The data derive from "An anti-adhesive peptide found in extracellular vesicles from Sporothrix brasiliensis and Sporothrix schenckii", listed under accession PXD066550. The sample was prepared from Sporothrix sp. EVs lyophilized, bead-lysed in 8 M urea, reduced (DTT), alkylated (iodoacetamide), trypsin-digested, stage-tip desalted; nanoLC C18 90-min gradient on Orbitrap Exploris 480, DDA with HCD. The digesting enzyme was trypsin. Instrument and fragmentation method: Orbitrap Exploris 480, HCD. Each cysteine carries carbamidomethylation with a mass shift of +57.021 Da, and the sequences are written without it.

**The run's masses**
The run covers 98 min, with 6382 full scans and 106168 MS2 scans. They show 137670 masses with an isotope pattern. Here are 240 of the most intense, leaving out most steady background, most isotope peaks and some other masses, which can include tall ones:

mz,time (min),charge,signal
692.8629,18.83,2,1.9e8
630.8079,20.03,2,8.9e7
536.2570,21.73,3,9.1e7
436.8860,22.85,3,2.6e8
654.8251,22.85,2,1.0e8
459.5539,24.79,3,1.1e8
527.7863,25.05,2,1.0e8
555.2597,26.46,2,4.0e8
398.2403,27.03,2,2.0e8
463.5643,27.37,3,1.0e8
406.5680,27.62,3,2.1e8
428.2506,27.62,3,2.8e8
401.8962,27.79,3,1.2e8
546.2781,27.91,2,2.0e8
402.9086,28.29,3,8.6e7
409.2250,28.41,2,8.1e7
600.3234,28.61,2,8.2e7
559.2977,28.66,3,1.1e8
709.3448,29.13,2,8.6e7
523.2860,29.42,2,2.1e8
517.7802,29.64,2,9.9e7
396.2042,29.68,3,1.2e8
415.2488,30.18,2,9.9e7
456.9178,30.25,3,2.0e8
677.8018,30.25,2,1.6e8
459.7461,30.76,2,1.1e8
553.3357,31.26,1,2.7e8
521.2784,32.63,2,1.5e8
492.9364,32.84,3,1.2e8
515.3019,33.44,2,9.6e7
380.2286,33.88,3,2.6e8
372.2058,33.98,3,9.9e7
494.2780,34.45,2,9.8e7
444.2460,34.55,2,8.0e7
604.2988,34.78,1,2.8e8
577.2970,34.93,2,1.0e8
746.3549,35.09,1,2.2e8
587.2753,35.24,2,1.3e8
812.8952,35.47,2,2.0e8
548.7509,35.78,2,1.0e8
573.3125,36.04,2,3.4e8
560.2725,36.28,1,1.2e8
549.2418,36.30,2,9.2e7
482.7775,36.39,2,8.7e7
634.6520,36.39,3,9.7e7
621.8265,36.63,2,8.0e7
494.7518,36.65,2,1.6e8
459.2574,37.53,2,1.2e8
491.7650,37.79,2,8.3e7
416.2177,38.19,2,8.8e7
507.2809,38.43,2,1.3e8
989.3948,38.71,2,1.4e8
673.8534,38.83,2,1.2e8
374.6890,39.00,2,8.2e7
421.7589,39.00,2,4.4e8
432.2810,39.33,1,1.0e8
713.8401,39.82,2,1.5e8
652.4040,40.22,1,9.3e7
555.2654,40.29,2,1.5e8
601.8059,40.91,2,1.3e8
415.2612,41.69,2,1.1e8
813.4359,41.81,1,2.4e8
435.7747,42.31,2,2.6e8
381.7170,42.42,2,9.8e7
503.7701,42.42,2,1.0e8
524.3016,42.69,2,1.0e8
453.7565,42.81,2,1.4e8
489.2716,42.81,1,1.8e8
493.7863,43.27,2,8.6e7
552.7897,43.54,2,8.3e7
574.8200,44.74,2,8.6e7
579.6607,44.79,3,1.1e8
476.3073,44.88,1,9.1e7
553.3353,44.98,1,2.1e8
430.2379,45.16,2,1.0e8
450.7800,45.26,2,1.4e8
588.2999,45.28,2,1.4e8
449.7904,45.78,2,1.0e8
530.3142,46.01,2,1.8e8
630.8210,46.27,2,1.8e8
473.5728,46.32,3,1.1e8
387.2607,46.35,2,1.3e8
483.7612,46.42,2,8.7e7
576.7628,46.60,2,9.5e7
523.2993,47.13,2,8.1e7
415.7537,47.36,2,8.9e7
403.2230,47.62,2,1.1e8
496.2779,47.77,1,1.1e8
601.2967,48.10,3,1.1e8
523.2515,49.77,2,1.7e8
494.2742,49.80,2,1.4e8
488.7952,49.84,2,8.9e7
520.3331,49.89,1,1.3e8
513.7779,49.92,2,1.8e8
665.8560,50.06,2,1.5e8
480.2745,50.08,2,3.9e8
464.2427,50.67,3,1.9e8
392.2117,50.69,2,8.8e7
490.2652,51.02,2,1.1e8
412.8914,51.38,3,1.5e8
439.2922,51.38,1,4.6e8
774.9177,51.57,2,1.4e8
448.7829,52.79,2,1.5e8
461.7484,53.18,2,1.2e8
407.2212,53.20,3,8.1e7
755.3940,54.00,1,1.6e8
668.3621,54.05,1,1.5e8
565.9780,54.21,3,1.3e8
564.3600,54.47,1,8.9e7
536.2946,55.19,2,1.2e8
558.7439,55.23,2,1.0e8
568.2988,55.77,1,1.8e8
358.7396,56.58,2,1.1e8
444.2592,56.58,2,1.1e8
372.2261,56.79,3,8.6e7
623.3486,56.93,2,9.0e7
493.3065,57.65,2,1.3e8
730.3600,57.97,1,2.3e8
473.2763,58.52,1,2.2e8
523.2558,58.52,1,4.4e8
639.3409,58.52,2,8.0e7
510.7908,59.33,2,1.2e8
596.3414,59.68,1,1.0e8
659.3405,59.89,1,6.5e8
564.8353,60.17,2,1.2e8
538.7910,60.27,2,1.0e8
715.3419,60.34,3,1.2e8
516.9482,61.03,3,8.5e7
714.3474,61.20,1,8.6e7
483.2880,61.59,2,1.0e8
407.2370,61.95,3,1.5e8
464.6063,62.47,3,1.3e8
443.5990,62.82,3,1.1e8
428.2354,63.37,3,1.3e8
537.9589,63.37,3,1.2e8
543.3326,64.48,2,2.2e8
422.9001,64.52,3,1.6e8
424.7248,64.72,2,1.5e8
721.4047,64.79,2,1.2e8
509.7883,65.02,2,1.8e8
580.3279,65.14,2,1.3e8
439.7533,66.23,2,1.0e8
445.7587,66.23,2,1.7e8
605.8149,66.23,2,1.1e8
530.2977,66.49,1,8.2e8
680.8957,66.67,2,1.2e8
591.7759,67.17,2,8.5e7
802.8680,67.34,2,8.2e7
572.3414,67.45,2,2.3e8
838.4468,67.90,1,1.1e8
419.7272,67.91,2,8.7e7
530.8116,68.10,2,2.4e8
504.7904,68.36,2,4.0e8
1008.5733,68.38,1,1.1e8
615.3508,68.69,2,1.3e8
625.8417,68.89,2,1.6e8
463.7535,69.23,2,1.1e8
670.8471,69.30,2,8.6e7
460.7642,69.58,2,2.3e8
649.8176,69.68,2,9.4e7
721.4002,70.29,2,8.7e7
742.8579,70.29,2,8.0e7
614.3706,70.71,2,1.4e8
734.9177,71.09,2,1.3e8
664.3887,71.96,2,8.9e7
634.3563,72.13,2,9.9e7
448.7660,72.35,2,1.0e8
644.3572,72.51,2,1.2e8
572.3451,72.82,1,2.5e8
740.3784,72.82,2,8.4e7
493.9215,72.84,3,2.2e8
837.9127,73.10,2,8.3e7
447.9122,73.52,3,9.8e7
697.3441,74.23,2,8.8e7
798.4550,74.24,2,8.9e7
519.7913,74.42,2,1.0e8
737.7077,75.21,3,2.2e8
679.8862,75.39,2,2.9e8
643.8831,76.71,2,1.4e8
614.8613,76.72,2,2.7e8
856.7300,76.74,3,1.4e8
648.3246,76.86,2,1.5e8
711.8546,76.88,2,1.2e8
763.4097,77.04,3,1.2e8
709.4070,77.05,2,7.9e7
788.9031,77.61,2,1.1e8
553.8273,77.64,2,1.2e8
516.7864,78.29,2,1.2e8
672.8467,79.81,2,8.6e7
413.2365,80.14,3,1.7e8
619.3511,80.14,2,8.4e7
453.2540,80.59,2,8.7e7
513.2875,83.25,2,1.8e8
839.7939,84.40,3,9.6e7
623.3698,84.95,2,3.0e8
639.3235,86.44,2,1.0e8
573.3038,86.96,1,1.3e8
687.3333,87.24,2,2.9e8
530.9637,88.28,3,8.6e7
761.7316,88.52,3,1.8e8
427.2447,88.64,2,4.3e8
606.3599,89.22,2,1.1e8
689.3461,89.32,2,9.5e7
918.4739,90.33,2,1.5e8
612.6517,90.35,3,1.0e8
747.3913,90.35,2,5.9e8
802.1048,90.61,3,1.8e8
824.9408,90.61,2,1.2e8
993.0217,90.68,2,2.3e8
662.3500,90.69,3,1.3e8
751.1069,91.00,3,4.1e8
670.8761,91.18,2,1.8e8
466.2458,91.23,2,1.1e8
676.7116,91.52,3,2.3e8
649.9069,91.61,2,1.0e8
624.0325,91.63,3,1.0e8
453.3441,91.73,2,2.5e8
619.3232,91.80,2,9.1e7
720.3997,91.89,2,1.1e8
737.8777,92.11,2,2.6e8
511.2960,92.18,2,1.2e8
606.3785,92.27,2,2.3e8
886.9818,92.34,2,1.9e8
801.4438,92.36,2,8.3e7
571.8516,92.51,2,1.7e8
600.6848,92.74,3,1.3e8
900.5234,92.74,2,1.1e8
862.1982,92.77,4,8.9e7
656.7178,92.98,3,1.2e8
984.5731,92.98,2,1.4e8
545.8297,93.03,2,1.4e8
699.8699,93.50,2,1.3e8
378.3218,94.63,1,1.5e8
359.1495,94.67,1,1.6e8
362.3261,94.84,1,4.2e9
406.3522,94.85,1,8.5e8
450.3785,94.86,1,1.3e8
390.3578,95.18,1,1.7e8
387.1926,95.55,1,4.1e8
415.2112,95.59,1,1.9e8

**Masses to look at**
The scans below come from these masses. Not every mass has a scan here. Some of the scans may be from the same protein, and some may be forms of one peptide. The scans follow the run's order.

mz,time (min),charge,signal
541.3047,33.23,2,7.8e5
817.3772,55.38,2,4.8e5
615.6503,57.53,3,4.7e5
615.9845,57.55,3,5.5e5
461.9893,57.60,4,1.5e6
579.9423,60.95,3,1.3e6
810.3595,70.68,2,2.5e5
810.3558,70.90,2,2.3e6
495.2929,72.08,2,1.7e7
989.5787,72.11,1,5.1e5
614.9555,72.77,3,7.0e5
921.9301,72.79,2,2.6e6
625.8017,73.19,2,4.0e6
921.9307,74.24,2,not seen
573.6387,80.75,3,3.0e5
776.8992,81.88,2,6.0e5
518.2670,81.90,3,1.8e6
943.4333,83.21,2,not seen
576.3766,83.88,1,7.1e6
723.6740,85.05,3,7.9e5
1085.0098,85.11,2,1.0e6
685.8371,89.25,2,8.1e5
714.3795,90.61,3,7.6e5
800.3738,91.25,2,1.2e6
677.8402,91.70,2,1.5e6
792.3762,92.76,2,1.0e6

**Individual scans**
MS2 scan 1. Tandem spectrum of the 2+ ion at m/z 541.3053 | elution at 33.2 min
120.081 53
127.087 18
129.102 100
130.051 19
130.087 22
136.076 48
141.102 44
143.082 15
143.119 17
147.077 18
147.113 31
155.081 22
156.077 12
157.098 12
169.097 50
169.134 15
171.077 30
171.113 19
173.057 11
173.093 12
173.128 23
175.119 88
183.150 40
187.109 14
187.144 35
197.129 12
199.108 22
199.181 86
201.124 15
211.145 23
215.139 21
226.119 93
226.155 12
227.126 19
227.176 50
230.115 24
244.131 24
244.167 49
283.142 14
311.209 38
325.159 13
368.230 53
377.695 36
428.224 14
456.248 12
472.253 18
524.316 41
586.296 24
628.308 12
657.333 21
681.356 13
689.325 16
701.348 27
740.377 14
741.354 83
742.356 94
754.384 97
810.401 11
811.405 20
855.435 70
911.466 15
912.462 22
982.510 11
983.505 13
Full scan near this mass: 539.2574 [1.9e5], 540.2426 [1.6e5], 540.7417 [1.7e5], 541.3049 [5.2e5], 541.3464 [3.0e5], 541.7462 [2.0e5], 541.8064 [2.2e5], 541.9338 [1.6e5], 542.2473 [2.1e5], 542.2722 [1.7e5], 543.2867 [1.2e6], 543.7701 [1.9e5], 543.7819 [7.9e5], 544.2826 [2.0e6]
First choice: IITPANPAER
ID confidence: 95%
Competing matches: n/a
From: Kynureninase (BNA5_1, A0ABP0AX52, Sporothrix eucalyptigena)
Ion assignments:
ion	m/z
y_1	175.119
a_2	199.181
b_2	227.176
int PAN	283.142
y_7^2	377.695
y_8^2	428.224
y_4	472.253
y_5	586.296
y_6	657.333
y_7	754.384
y_8	855.435

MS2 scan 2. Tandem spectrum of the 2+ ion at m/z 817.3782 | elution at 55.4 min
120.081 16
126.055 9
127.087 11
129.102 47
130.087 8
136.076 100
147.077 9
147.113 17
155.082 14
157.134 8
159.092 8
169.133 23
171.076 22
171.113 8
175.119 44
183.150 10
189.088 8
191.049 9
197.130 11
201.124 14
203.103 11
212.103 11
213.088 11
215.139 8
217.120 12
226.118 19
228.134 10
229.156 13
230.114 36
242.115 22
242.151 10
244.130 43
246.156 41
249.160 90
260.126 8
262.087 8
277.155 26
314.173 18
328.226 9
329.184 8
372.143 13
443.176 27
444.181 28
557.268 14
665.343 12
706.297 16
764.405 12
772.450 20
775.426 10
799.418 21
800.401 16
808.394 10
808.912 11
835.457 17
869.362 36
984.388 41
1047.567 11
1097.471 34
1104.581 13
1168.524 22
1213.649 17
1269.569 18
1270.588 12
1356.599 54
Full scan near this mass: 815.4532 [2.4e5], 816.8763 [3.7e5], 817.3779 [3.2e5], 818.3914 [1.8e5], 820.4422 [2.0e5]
First choice: YISTALDYSEEDAR picked at isotope +1
ID confidence: 99%
Competing matches: n/a
From: Ca3427-like PBP 2 domain-containing protein (SEUCBS140593_001918, A0ABP0B295, Sporothrix eucalyptigena)
Ion assignments:
ion	m/z
imm(Y)	136.076
int ST-18	171.076
y_1	175.119
int ST	189.088
int IS	201.124
int STA-18	242.115
y_2	246.156
a_2	249.160
int STA	260.126
b_2	277.155
y_6	706.297
y_7	869.362
y_8	984.388
y_9	1097.471
y_10	1168.524
y_11	1269.569
y_12	1356.599

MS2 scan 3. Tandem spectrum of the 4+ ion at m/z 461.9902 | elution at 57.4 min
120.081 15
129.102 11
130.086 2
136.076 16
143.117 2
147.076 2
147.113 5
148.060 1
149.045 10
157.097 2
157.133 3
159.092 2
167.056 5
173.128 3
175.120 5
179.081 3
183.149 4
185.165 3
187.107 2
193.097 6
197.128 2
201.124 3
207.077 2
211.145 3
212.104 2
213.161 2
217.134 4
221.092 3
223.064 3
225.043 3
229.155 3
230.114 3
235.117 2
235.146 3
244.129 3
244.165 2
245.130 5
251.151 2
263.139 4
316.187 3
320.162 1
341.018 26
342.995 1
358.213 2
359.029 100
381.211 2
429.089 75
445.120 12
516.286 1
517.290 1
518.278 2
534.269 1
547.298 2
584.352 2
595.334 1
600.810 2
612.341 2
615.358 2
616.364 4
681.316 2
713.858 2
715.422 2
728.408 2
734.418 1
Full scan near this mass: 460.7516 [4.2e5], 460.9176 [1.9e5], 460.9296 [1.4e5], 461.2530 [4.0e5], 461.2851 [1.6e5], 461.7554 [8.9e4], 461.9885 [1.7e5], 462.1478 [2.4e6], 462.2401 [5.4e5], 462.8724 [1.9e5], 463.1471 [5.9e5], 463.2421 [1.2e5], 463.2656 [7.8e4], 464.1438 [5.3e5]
First choice: VGYVPEHFSTPIHYAK
ID confidence: 99%
Competing matches: n/a
From: Ca3427-like PBP 2 domain-containing protein (SEUCBS140593_001918, A0ABP0B295, Sporothrix eucalyptigena)
Ion assignments:
ion	m/z
imm(F)	120.081
a_2	129.102
y_1-17	130.086
imm(Y)	136.076
y_1	147.113
b_2	157.097
y_2-17	201.124
y_5^2	316.187
b_3	320.162
y_3	381.211
b_5	516.286
y_4	518.278
y_10^2	600.810
y_12^2	713.858
y_6	728.408

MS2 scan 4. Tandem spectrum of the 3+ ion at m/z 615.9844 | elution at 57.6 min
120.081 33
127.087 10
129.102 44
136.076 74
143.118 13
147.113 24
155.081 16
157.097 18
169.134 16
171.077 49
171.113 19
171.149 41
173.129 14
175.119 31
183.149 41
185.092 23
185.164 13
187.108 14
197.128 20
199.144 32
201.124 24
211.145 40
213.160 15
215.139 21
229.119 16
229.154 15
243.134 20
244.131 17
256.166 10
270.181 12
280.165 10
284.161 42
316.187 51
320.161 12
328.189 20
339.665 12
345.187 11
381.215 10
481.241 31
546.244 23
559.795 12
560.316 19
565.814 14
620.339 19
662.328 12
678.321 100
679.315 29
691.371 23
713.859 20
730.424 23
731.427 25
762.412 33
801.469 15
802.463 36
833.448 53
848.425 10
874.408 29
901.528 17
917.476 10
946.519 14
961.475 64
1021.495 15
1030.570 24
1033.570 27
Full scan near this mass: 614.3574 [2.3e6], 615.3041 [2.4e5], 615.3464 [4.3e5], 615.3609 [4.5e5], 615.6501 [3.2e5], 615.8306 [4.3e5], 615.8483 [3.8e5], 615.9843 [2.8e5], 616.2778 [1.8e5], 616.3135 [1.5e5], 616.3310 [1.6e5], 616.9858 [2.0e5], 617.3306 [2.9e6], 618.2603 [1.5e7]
First choice: VGYVPEHFSTPIHYAK picked at isotope +1
ID confidence: 50%
Competing matches: none of these (50%)
From: Ca3427-like PBP 2 domain-containing protein (SEUCBS140593_001918, A0ABP0B295, Sporothrix eucalyptigena), if the peptide is right
Ion assignments:
ion	m/z
imm(F)	120.081
a_2	129.102
imm(Y)	136.076
y_1	147.113
b_2	157.097
y_2-17	201.124
b_3	320.161
y_3	381.215
y_12^2	713.859

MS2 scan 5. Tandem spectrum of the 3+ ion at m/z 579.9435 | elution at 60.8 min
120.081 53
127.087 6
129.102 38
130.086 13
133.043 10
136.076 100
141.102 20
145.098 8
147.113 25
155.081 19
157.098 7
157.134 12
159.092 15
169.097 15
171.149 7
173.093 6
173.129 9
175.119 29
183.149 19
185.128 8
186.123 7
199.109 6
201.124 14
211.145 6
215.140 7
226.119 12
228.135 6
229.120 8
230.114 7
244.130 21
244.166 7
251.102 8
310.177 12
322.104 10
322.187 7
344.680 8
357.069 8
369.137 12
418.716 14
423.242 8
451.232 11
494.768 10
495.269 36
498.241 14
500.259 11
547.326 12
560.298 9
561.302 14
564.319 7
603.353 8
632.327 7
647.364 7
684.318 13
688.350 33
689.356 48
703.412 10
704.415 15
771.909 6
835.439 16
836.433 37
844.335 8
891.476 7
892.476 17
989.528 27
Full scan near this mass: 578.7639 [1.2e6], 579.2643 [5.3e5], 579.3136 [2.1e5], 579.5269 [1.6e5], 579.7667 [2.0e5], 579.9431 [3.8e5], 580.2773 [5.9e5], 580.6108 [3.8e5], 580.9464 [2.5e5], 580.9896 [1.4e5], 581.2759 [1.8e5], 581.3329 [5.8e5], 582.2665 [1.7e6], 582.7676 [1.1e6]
First choice: LAHELTQTCWGMYK
ID confidence: 99%
Competing matches: n/a
From: alpha-1,2-Mannosidase (MNS1, A0ABP0BUP3, Sporothrix eucalyptigena)
Ion assignments:
ion	m/z
y_1-18	129.102
y_1-17	130.086
imm(C(cam))	133.043
imm(Y)	136.076
y_1	147.113
a_2	157.134
imm(W)	159.092
b_2	185.128
b_4^2	226.119
y_2	310.177
b_3	322.187
b_4	451.232
y_4	498.241
b_5	564.319
y_5	684.318

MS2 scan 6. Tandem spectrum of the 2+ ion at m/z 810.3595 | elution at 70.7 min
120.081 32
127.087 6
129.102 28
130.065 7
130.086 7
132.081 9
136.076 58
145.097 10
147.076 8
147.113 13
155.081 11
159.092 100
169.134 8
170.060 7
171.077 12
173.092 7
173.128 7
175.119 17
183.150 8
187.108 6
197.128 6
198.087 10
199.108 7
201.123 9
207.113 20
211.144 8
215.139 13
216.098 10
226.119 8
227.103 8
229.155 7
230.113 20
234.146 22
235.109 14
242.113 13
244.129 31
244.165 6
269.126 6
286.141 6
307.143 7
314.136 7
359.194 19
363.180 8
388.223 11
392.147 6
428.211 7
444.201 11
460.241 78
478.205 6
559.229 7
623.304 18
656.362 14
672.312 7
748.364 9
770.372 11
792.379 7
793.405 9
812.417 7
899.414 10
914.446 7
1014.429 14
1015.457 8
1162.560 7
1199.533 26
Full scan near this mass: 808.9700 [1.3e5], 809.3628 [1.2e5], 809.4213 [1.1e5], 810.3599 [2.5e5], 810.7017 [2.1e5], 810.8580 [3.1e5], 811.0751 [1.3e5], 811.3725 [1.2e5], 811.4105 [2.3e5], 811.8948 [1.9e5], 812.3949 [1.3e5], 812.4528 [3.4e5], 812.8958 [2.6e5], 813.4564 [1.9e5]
First choice: YAWGQDEFYPESK
ID confidence: 99%
Competing matches: n/a
From: alpha-1,2-Mannosidase (MNS1, A0ABP0BUP3, Sporothrix eucalyptigena)
Ion assignments:
ion	m/z
imm(F)	120.081
y_1-18	129.102
y_1-17	130.086
imm(Y)	136.076
y_1	147.113
imm(W)	159.092
int PE-28	199.108
a_2	207.113
int PE	227.103
y_2	234.146
b_2	235.109
int PES	314.136
int DEF	392.147
y_4	460.241
b_4	478.205
y_5	623.304
y_6	770.372
y_7	899.414
y_8	1014.429
y_10	1199.533

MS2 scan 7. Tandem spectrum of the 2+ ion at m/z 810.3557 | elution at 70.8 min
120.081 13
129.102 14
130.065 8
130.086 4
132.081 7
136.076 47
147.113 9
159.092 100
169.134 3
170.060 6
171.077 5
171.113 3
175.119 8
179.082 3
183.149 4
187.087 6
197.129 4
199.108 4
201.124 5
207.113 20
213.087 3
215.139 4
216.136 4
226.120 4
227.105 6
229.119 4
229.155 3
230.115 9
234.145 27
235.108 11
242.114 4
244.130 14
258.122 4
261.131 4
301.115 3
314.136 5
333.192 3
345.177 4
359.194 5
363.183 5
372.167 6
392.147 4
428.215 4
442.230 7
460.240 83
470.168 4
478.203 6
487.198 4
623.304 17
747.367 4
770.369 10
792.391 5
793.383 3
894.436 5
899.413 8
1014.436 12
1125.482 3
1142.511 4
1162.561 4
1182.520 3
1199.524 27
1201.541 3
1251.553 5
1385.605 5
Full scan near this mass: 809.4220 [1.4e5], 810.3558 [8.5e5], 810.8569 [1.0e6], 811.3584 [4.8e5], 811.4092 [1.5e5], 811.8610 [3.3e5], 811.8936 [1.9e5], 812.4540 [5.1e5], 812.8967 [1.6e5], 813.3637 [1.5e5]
Same precursor as scan 6 and at about the same time. Recurring here: that scan's y_1, y_2, y_4, y_5, y_6, y_7, y_8 and y_10.
First choice: YAWGQDEFYPESK
ID confidence: 99%
Competing matches: n/a
From: alpha-1,2-Mannosidase (MNS1, A0ABP0BUP3, Sporothrix eucalyptigena)
Ion assignments:
ion	m/z
imm(F)	120.081
y_1-18	129.102
y_1-17	130.086
imm(Y)	136.076
y_1	147.113
imm(W)	159.092
int PE-28	199.108
a_2	207.113
y_2-18	216.136
int PE	227.105
y_2	234.145
b_2	235.108
int AW	258.122
int GQD	301.115
int PES	314.136
y_3-18	345.177
y_3	363.183
int WGQ	372.167
int DEF	392.147
y_4-18	442.230
y_4	460.240
b_4	478.203
y_5	623.304
y_6	770.369
y_7	899.413
y_8	1014.436
y_9-17	1125.482
y_9	1142.511
y_10	1199.524
y_11	1385.605

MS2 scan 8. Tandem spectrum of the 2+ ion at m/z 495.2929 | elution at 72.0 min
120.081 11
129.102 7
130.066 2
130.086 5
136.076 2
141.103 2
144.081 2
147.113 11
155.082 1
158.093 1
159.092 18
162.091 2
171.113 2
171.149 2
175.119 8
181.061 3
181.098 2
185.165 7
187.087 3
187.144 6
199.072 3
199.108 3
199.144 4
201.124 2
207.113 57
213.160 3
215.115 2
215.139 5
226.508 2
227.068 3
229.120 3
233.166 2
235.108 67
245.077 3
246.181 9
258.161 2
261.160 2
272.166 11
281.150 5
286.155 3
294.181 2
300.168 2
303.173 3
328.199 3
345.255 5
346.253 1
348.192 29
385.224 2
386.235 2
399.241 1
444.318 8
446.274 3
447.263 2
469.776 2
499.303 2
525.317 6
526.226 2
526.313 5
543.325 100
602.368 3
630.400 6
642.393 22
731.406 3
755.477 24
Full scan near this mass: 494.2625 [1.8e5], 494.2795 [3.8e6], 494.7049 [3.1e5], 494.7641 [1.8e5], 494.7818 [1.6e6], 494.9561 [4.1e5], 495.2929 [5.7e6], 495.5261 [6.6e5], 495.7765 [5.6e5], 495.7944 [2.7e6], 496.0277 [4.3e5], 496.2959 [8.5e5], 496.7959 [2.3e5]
First choice: SFLVPTLGR
ID confidence: 85%
Competing matches: none of these (15%)
From: Protein YOP1 (YOP1, A0ABP0CWT9, Sporothrix eucalyptigena)
Ion assignments:
ion	m/z
imm(F)	120.081
y_1-17	158.093
int LG	171.113
y_1	175.119
int PT-18	181.098
int LV-28	185.165
int TL-28	187.144
int PT	199.108
a_2	207.113
int LV	213.160
y_2-17	215.115
int TL	215.139
int FL-28	233.166
b_2	235.108
int FL	261.160
y_5^2	272.166
y_3-17	328.199
b_3	348.192
y_4	446.274
b_4	447.263
y_5-18	525.317
y_5	543.325
y_6	642.393
y_7	755.477

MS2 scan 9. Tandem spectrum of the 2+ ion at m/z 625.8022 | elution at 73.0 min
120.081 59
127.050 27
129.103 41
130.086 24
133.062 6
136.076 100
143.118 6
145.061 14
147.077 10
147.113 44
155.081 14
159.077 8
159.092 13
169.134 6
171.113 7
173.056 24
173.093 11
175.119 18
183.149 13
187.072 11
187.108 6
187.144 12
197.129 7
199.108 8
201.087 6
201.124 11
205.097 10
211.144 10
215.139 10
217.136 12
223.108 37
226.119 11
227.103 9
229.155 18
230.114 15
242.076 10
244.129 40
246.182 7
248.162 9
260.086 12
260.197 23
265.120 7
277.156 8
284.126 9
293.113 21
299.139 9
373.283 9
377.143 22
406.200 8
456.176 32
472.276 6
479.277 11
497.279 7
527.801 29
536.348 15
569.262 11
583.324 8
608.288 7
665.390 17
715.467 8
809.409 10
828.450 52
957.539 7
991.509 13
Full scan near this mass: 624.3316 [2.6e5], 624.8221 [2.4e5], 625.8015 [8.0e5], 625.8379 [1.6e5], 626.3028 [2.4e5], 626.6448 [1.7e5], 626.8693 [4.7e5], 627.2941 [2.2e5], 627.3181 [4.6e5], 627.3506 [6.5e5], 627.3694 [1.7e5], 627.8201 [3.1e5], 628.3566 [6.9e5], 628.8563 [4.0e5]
First choice: GDSYYEYLIK
ID confidence: 99%
Competing matches: n/a
From: alpha-1,2-Mannosidase (MNS1, A0ABP0BUP3, Sporothrix eucalyptigena)
Ion assignments:
ion	m/z
y_1-18	129.103
y_1-17	130.086
imm(Y)	136.076
a_2	145.061
y_1	147.113
b_2	173.056
b_3-18	242.076
b_3	260.086
y_2	260.197
y_3	373.283
int EYL	406.200
int YYE	456.176
y_4	536.348
int YEYL	569.262
y_5	665.390
y_6	828.450
y_7	991.509

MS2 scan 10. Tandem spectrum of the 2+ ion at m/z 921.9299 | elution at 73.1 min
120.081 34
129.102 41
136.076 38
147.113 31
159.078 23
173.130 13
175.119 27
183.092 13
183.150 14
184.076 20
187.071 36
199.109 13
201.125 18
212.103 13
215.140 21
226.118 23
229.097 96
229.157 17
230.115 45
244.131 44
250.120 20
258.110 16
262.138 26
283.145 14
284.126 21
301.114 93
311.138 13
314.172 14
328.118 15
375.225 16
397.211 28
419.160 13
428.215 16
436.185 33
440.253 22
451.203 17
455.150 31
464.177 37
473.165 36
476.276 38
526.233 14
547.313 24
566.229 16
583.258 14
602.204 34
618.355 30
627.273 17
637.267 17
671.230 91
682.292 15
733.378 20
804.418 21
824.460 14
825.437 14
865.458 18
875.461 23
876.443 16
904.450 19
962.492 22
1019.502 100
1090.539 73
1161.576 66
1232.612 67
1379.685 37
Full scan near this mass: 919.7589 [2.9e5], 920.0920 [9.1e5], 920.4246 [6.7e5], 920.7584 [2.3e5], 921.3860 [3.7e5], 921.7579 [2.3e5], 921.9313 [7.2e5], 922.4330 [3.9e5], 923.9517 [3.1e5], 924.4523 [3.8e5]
First choice: DANYFAAAGSAADAATIDK
ID confidence: 99%
Competing matches: n/a
From: Zuotin (zuo1, A0ABP0DKD6, Sporothrix epigloea)
Ion assignments:
ion	m/z
imm(F)	120.081
y_1-18	129.102
imm(Y)	136.076
y_1	147.113
a_2	159.078
b_2	187.071
int SAA-18	212.103
int TI	215.140
int SAA	230.115
y_2-18	244.131
int AAD	258.110
y_2	262.138
int YF-28	283.145
b_3	301.114
int YF	311.138
y_3	375.225
a_4	436.185
b_4	464.177
y_4	476.276
y_5	547.313
y_6	618.355
b_6	682.292
y_7	733.378
y_8	804.418
y_9	875.461
y_10	962.492
y_11	1019.502
y_12	1090.539
y_13	1161.576
y_14	1232.612
y_15	1379.685

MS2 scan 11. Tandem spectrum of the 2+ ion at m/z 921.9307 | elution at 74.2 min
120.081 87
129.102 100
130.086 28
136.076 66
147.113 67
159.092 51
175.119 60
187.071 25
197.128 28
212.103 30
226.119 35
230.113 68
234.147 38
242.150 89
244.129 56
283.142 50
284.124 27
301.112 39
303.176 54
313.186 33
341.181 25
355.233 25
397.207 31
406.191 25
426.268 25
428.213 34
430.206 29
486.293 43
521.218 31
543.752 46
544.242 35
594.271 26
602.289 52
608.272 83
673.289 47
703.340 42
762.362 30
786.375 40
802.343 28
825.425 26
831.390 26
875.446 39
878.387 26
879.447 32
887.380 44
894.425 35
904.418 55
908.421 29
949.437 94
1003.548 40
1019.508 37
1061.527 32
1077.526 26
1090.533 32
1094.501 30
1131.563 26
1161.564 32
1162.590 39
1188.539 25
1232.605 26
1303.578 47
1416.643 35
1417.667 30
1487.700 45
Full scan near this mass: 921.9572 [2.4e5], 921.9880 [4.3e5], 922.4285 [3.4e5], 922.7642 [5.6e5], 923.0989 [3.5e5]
The same precursor as scan 10. The peaks in common include scan 10's b_2, b_3, y_1, y_9, y_11, y_12, y_13 and y_14.
First choice: DANYFAAAGSAADAATIDK
ID confidence: 90%
Competing matches: n/a
From: Zuotin (zuo1, A0ABP0DKD6, Sporothrix epigloea)
Ion assignments:
ion	m/z
imm(F)	120.081
y_1-18	129.102
y_1-17	130.086
imm(Y)	136.076
y_1	147.113
b_2	187.071
int SAA-18	212.103
int SAA	230.113
y_2-18	244.129
b_3	301.112
y_9	875.446
y_11	1019.508
y_12	1090.533
y_13	1161.564
y_14	1232.605
Further peaks fit a co-eluting peptide: GALIAIDDELQTPSDQR, charge 2, m/z 921.47; its peaks: y_1 175.119, b_3 242.150, y_2 303.176, b_4 355.233, b_5 426.268, y_5 602.289, y_6 703.340, y_7 831.390, y_10 1188.539, y_11 1303.578, y_13 1487.700

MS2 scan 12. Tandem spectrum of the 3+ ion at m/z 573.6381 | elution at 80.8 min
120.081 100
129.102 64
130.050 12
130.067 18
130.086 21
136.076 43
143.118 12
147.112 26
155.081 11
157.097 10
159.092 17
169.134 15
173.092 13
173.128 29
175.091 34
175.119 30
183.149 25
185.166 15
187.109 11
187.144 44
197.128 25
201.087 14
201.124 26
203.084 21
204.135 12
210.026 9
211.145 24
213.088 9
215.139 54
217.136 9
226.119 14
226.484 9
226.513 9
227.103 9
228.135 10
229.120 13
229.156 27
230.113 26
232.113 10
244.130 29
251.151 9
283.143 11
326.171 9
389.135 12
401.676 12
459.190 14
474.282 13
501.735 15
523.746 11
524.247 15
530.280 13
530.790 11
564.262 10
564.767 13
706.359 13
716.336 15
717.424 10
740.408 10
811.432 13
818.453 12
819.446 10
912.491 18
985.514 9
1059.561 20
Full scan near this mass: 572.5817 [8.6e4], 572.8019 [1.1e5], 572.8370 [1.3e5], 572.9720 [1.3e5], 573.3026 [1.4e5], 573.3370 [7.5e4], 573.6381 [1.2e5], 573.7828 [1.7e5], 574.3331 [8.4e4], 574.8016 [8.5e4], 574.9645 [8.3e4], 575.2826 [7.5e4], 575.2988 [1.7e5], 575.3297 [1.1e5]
First choice: MAEITIFTASHALQGK picked at isotope +1
ID confidence: 90%
Competing matches: n/a
From: Lanosterol 14-alpha-demethylase (ERG11, A0ABP0E4D3, Sporothrix epigloea)
Ion assignments:
ion	m/z
imm(F)	120.081
y_1-18	129.102
y_1-17	130.086
y_1	147.112
a_2	175.091
y_2-17	187.109
b_2	203.084
y_2	204.135
y_10^2	530.280
y_7	740.408
y_8	811.432
y_9	912.491
y_10	1059.561

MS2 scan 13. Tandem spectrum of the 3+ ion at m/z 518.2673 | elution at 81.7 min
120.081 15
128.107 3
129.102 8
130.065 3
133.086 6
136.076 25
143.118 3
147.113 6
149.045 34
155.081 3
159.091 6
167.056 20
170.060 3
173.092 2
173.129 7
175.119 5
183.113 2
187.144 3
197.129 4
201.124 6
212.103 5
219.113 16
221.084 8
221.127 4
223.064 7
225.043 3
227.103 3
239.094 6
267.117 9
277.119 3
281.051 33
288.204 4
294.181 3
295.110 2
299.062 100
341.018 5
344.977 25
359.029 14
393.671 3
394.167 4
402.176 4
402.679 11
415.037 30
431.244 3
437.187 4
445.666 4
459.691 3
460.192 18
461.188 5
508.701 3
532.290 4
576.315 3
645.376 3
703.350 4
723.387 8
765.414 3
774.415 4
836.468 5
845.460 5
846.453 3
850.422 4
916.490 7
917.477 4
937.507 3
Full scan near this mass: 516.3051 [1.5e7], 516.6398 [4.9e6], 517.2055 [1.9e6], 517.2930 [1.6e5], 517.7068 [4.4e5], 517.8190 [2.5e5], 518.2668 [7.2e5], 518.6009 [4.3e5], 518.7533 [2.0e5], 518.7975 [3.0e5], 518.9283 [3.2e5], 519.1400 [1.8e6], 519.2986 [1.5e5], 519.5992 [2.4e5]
First choice: YMATGLAAEITHFK
ID confidence: 99%
Competing matches: n/a
From: alpha-1,2-Mannosidase (MNS1, A0ABP0BUP3, Sporothrix eucalyptigena)
Ion assignments:
ion	m/z
imm(F)	120.081
y_1-18	129.102
imm(Y)	136.076
y_1	147.113
a_2	267.117
y_2	294.181
b_2	295.110
y_3	431.244
y_4	532.290
y_5	645.376
y_6	774.415
y_7	845.460
y_8	916.490

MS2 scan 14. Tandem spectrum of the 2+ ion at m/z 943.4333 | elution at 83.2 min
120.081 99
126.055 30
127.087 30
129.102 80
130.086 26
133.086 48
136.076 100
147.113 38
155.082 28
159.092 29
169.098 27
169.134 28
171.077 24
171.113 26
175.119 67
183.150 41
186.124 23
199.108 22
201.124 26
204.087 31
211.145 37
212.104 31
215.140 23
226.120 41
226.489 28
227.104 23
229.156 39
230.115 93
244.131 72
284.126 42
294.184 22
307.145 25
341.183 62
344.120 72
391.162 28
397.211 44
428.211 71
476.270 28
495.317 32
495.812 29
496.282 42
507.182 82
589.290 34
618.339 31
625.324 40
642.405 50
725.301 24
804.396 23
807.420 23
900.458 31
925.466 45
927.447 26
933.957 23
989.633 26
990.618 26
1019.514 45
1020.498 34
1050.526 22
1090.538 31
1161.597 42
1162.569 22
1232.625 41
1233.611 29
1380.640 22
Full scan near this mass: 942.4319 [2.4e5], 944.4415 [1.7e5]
Against scan 11, this peptide measures about 43.01 Da heavier. Recurring here: scan 11's y_1, y_11, y_12 and y_14. Moved by the same mass: scan 11's b_3 to 344.120.
First choice: [Carbamyl]-DANYFAAAGSAADAATIDK
ID confidence: 85%
Competing matches: none of these (15%)
From: Zuotin (zuo1, A0ABP0DKD6, Sporothrix epigloea)
Ion assignments:
ion	m/z
imm(F)	120.081
y_1-18	129.102
y_1-17	130.086
imm(Y)	136.076
y_1	147.113
int SAA-18	212.104
int SAA	230.115
y_2-18	244.131
b_3	344.120
y_4	476.270
b_4	507.182
y_6	618.339
b_6	725.301
y_8	804.396
y_11	1019.514
y_12	1090.538
y_13	1161.597
y_14	1232.625

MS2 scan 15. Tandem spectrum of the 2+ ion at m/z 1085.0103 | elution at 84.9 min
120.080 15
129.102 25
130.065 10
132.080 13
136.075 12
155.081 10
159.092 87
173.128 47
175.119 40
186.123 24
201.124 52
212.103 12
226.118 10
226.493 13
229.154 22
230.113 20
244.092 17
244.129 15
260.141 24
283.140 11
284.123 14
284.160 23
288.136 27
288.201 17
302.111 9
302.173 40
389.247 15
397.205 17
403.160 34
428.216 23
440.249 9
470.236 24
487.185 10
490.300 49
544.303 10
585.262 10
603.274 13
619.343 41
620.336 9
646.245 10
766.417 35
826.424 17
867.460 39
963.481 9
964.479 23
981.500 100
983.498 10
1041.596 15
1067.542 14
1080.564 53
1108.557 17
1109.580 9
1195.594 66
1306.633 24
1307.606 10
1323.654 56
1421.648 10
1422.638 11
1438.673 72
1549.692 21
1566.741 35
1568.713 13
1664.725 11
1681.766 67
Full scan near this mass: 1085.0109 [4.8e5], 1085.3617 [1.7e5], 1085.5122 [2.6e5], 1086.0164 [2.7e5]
First choice: SLTWDQDQDVNTFETTIR
ID confidence: 99%
Competing matches: n/a
From: a variant or close relative of alpha-1,2-Mannosidase (MNS1, A0ABP0BUP3, Sporothrix eucalyptigena)
Ion assignments:
ion	m/z
imm(F)	120.080
imm(W)	159.092
a_2	173.128
y_1	175.119
b_2	201.124
int DQ	244.092
int TW-28	260.141
b_3-18	284.160
int TW	288.136
y_2	288.201
int WD	302.111
b_3	302.173
y_3	389.247
int TWD	403.160
b_4-18	470.236
y_4	490.300
b_5-18	585.262
b_5	603.274
y_5	619.343
y_6	766.417
y_7	867.460
y_8-18	963.481
y_8-17	964.479
y_8	981.500
y_9	1080.564
y_10	1195.594
y_11-17	1306.633
y_11	1323.654
y_12-17	1421.648
y_12	1438.673
y_13-17	1549.692
y_13	1566.741
y_14-17	1664.725
y_14	1681.766

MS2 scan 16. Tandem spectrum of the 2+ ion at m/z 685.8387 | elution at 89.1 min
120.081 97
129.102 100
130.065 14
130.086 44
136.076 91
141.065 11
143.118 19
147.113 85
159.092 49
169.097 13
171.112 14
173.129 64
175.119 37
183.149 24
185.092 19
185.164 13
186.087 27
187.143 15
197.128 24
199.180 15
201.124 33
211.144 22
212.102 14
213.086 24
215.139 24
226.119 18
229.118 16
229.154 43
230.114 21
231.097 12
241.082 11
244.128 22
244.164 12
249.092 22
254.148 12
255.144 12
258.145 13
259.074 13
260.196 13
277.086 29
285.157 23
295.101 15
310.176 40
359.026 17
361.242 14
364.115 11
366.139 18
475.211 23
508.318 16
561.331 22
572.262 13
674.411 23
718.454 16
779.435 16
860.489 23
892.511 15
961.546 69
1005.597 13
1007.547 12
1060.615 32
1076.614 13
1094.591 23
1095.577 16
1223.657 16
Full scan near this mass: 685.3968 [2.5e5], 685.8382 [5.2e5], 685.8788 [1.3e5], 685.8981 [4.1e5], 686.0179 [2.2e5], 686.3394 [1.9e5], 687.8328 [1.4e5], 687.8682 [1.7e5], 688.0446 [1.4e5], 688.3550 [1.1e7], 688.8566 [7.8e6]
First choice: M[Oxidation]ESFWLAETLK
ID confidence: 99%
Competing matches: n/a
From: alpha-1,2-Mannosidase (MNS1, A0ABP0BUP3, Sporothrix eucalyptigena)
Ion assignments:
ion	m/z
imm(F)	120.081
y_1-18	129.102
y_1-17	130.086
y_1	147.113
imm(W)	159.092
b_2-64	213.086
a_2	249.092
b_2-18	259.074
y_2	260.196
b_2	277.086
y_3	361.242
b_3	364.115
y_5	561.331
y_6	674.411
y_7	860.489
y_8	1007.547
y_9	1094.591

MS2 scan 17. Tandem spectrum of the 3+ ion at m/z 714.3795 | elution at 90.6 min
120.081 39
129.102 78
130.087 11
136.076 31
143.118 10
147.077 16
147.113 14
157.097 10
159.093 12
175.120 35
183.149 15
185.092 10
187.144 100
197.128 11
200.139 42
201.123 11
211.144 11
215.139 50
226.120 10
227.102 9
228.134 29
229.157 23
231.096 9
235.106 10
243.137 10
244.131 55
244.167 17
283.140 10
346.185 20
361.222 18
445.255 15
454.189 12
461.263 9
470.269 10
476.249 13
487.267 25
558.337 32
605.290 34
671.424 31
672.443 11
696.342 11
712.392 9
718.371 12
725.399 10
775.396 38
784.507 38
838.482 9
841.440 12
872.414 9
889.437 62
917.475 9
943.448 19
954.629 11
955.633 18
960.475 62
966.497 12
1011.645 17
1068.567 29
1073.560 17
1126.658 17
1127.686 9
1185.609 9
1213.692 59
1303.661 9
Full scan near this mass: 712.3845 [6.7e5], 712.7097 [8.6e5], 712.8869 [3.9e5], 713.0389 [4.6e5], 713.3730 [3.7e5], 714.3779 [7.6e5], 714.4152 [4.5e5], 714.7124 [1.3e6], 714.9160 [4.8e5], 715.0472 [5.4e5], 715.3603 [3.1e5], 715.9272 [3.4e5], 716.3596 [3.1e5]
First choice: NIKPGQSLTEIANGIEDSVR
ID confidence: 99%
Competing matches: n/a
From: Methionine aminopeptidase 2 (MAP2, A0ABP0C5B1, Sporothrix eucalyptigena)
Ion assignments:
ion	m/z
y_1	175.120
a_2	200.139
b_2	228.134
int PGQ	283.140
y_3	361.222
b_9-18^2	461.263
b_9^2	470.269
y_4	476.249
y_5	605.290
b_14^2	712.392
y_6	718.371
b_7	725.399
y_7	775.396
b_8	838.482
y_8-17	872.414
y_8	889.437
y_9-17	943.448
y_9	960.475
b_10	1068.567
y_10	1073.560
y_12	1303.661

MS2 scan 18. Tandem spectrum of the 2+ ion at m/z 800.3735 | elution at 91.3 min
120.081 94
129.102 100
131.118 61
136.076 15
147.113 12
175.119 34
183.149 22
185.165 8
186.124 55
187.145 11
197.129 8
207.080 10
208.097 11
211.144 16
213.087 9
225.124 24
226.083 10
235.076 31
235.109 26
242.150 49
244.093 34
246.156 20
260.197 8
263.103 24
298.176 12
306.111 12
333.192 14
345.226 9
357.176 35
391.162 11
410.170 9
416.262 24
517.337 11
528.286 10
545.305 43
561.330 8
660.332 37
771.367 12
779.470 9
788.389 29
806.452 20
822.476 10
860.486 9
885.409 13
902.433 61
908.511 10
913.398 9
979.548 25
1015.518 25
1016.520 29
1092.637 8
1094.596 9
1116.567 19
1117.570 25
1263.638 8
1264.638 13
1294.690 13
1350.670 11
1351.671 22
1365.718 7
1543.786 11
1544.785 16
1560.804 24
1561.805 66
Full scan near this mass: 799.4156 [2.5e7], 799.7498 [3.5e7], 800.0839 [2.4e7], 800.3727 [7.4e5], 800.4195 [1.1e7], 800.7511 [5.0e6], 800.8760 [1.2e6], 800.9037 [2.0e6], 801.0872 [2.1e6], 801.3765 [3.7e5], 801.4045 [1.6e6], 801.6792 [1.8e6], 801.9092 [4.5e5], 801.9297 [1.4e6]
Against scan 16, the neutral mass is about 229.07 Da heavier. Shared peaks include that scan's y_1, y_2, y_5, y_7 and y_9.
First choice: DNM[Oxidation]ESFWLAETLK
ID confidence: 90%
Competing matches: n/a
From: alpha-1,2-Mannosidase (MNS1, A0ABP0BUP3, Sporothrix eucalyptigena)
Ion assignments:
ion	m/z
imm(F)	120.081
y_1-18	129.102
y_1	147.113
y_2	260.197
y_5	561.330
y_7	860.486
y_9	1094.596

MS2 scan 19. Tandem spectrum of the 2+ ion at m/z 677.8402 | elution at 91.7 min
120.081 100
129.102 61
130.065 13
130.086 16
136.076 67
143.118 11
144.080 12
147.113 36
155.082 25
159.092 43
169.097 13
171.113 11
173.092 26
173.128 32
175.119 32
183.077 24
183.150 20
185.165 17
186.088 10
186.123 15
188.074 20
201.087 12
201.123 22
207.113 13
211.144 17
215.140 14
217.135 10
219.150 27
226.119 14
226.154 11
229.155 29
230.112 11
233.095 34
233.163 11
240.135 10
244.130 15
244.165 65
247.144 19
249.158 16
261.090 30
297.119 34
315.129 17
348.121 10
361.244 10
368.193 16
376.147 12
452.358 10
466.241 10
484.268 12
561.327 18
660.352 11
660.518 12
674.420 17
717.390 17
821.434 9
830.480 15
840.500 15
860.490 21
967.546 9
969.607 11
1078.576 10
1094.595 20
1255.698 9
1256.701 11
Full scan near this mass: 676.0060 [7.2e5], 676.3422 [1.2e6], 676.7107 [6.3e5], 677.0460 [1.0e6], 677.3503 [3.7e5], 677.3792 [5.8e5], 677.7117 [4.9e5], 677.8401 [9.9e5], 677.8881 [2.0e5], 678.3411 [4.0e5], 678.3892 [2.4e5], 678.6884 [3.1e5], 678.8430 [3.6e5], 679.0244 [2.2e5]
Compared with scan 16, this peptide measures about 16.00 Da lighter. Shared peaks include scan 16's y_1, y_3, y_5, y_6, y_7 and y_9. Shifted by that mass: that scan's b_2 to 261.090, b_3 to 348.121.
First choice: MESFWLAETLK
ID confidence: 99%
Competing matches: n/a
From: alpha-1,2-Mannosidase (MNS1, A0ABP0BUP3, Sporothrix eucalyptigena)
Ion assignments:
ion	m/z
imm(F)	120.081
y_1-18	129.102
y_1-17	130.086
y_1	147.113
imm(W)	159.092
a_2	233.095
b_2	261.090
b_3	348.121
y_3	361.244
y_5	561.327
y_6	674.420
y_7	860.490
y_9	1094.595

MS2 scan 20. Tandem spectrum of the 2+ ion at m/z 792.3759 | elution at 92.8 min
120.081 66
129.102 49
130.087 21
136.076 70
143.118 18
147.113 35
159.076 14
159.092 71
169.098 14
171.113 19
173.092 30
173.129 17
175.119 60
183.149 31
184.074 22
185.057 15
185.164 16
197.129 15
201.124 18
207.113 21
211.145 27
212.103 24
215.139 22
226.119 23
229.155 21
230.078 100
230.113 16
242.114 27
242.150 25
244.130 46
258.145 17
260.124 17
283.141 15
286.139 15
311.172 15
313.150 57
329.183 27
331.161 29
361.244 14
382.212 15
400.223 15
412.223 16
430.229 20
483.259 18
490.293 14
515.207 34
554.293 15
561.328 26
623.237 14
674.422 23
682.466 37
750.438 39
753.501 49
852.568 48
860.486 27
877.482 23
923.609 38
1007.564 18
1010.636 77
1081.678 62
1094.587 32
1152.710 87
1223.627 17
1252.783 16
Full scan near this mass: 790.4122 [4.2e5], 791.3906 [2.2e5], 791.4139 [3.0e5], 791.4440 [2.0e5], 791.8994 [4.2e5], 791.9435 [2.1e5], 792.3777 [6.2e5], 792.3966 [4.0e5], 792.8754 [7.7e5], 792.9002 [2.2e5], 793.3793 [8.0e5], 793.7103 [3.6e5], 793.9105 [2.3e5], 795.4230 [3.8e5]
Relative to scan 18, the neutral mass is about 16.00 Da lighter. Shared peaks include scan 18's y_1, y_5, y_7 and y_9.
First choice: DNMESFWLAETLK
ID confidence: 99%
Competing matches: n/a
From: alpha-1,2-Mannosidase (MNS1, A0ABP0BUP3, Sporothrix eucalyptigena)
Ion assignments:
ion	m/z
imm(F)	120.081
y_1-18	129.102
y_1-17	130.087
y_1	147.113
imm(W)	159.092
b_2	230.078
y_3	361.244
y_4	490.293
y_5	561.328
y_7	860.486
y_8	1007.564
y_9	1094.587
y_10	1223.627

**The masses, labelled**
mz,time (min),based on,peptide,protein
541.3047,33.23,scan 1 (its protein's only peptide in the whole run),IITPANPAER,Kynureninase (A0ABP0AX52) (rests on one peptide)
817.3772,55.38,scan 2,YISTALDYSEEDAR picked at isotope +1,Ca3427-like PBP 2 domain-containing protein (A0ABP0B295)
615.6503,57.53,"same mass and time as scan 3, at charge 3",VGYVPEHFSTPIHYAK,Ca3427-like PBP 2 domain-containing protein (A0ABP0B295)
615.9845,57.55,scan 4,VGYVPEHFSTPIHYAK picked at isotope +1 (uncertain),"Ca3427-like PBP 2 domain-containing protein (A0ABP0B295), if the peptide is right"
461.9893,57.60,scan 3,VGYVPEHFSTPIHYAK,Ca3427-like PBP 2 domain-containing protein (A0ABP0B295)
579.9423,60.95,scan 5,LAHELTQTCWGMYK,MNS1
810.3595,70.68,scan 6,YAWGQDEFYPESK,MNS1
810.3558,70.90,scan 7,YAWGQDEFYPESK,MNS1
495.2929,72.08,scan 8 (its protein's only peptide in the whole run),SFLVPTLGR,YOP1 (rests on one peptide)
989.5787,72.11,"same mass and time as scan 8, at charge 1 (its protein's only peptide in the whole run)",SFLVPTLGR,YOP1 (rests on one peptide)
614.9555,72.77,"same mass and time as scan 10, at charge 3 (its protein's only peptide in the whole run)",DANYFAAAGSAADAATIDK,zuo1 (rests on one peptide)
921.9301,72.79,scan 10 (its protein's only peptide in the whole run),DANYFAAAGSAADAATIDK,zuo1 (rests on one peptide)
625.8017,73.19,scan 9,GDSYYEYLIK,MNS1
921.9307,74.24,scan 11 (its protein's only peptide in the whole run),DANYFAAAGSAADAATIDK,zuo1 (rests on one peptide)
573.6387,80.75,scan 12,MAEITIFTASHALQGK picked at isotope +1,ERG11
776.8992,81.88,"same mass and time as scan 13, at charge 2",YMATGLAAEITHFK,MNS1
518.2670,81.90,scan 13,YMATGLAAEITHFK,MNS1
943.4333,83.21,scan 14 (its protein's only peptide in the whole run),[Carbamyl]-DANYFAAAGSAADAATIDK,zuo1 (rests on one peptide)
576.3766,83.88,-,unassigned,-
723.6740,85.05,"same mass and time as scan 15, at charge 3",SLTWDQDQDVNTFETTIR,a variant or close relative of MNS1
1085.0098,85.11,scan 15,SLTWDQDQDVNTFETTIR,a variant or close relative of MNS1
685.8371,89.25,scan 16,M[Oxidation]ESFWLAETLK,MNS1
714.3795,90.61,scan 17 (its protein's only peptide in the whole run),NIKPGQSLTEIANGIEDSVR,MAP2 (rests on one peptide)
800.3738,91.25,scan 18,DNM[Oxidation]ESFWLAETLK,MNS1
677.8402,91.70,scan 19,MESFWLAETLK,MNS1
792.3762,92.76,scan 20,DNMESFWLAETLK,MNS1

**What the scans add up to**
- Scans 2 and 3: 2 peptides of Ca3427-like PBP 2 domain-containing protein (SEUCBS140593_001918, A0ABP0B295, Sporothrix eucalyptigena). These scans cover residues 7-22 and 235-248 of its 297 residues. Scan 4 may belong here too.
- Scans 5, 6, 7, 9, 13, 15, 16, 18, 19 and 20: 7 peptides of alpha-1,2-Mannosidase (MNS1, A0ABP0BUP3, Sporothrix eucalyptigena) or of its close relatives.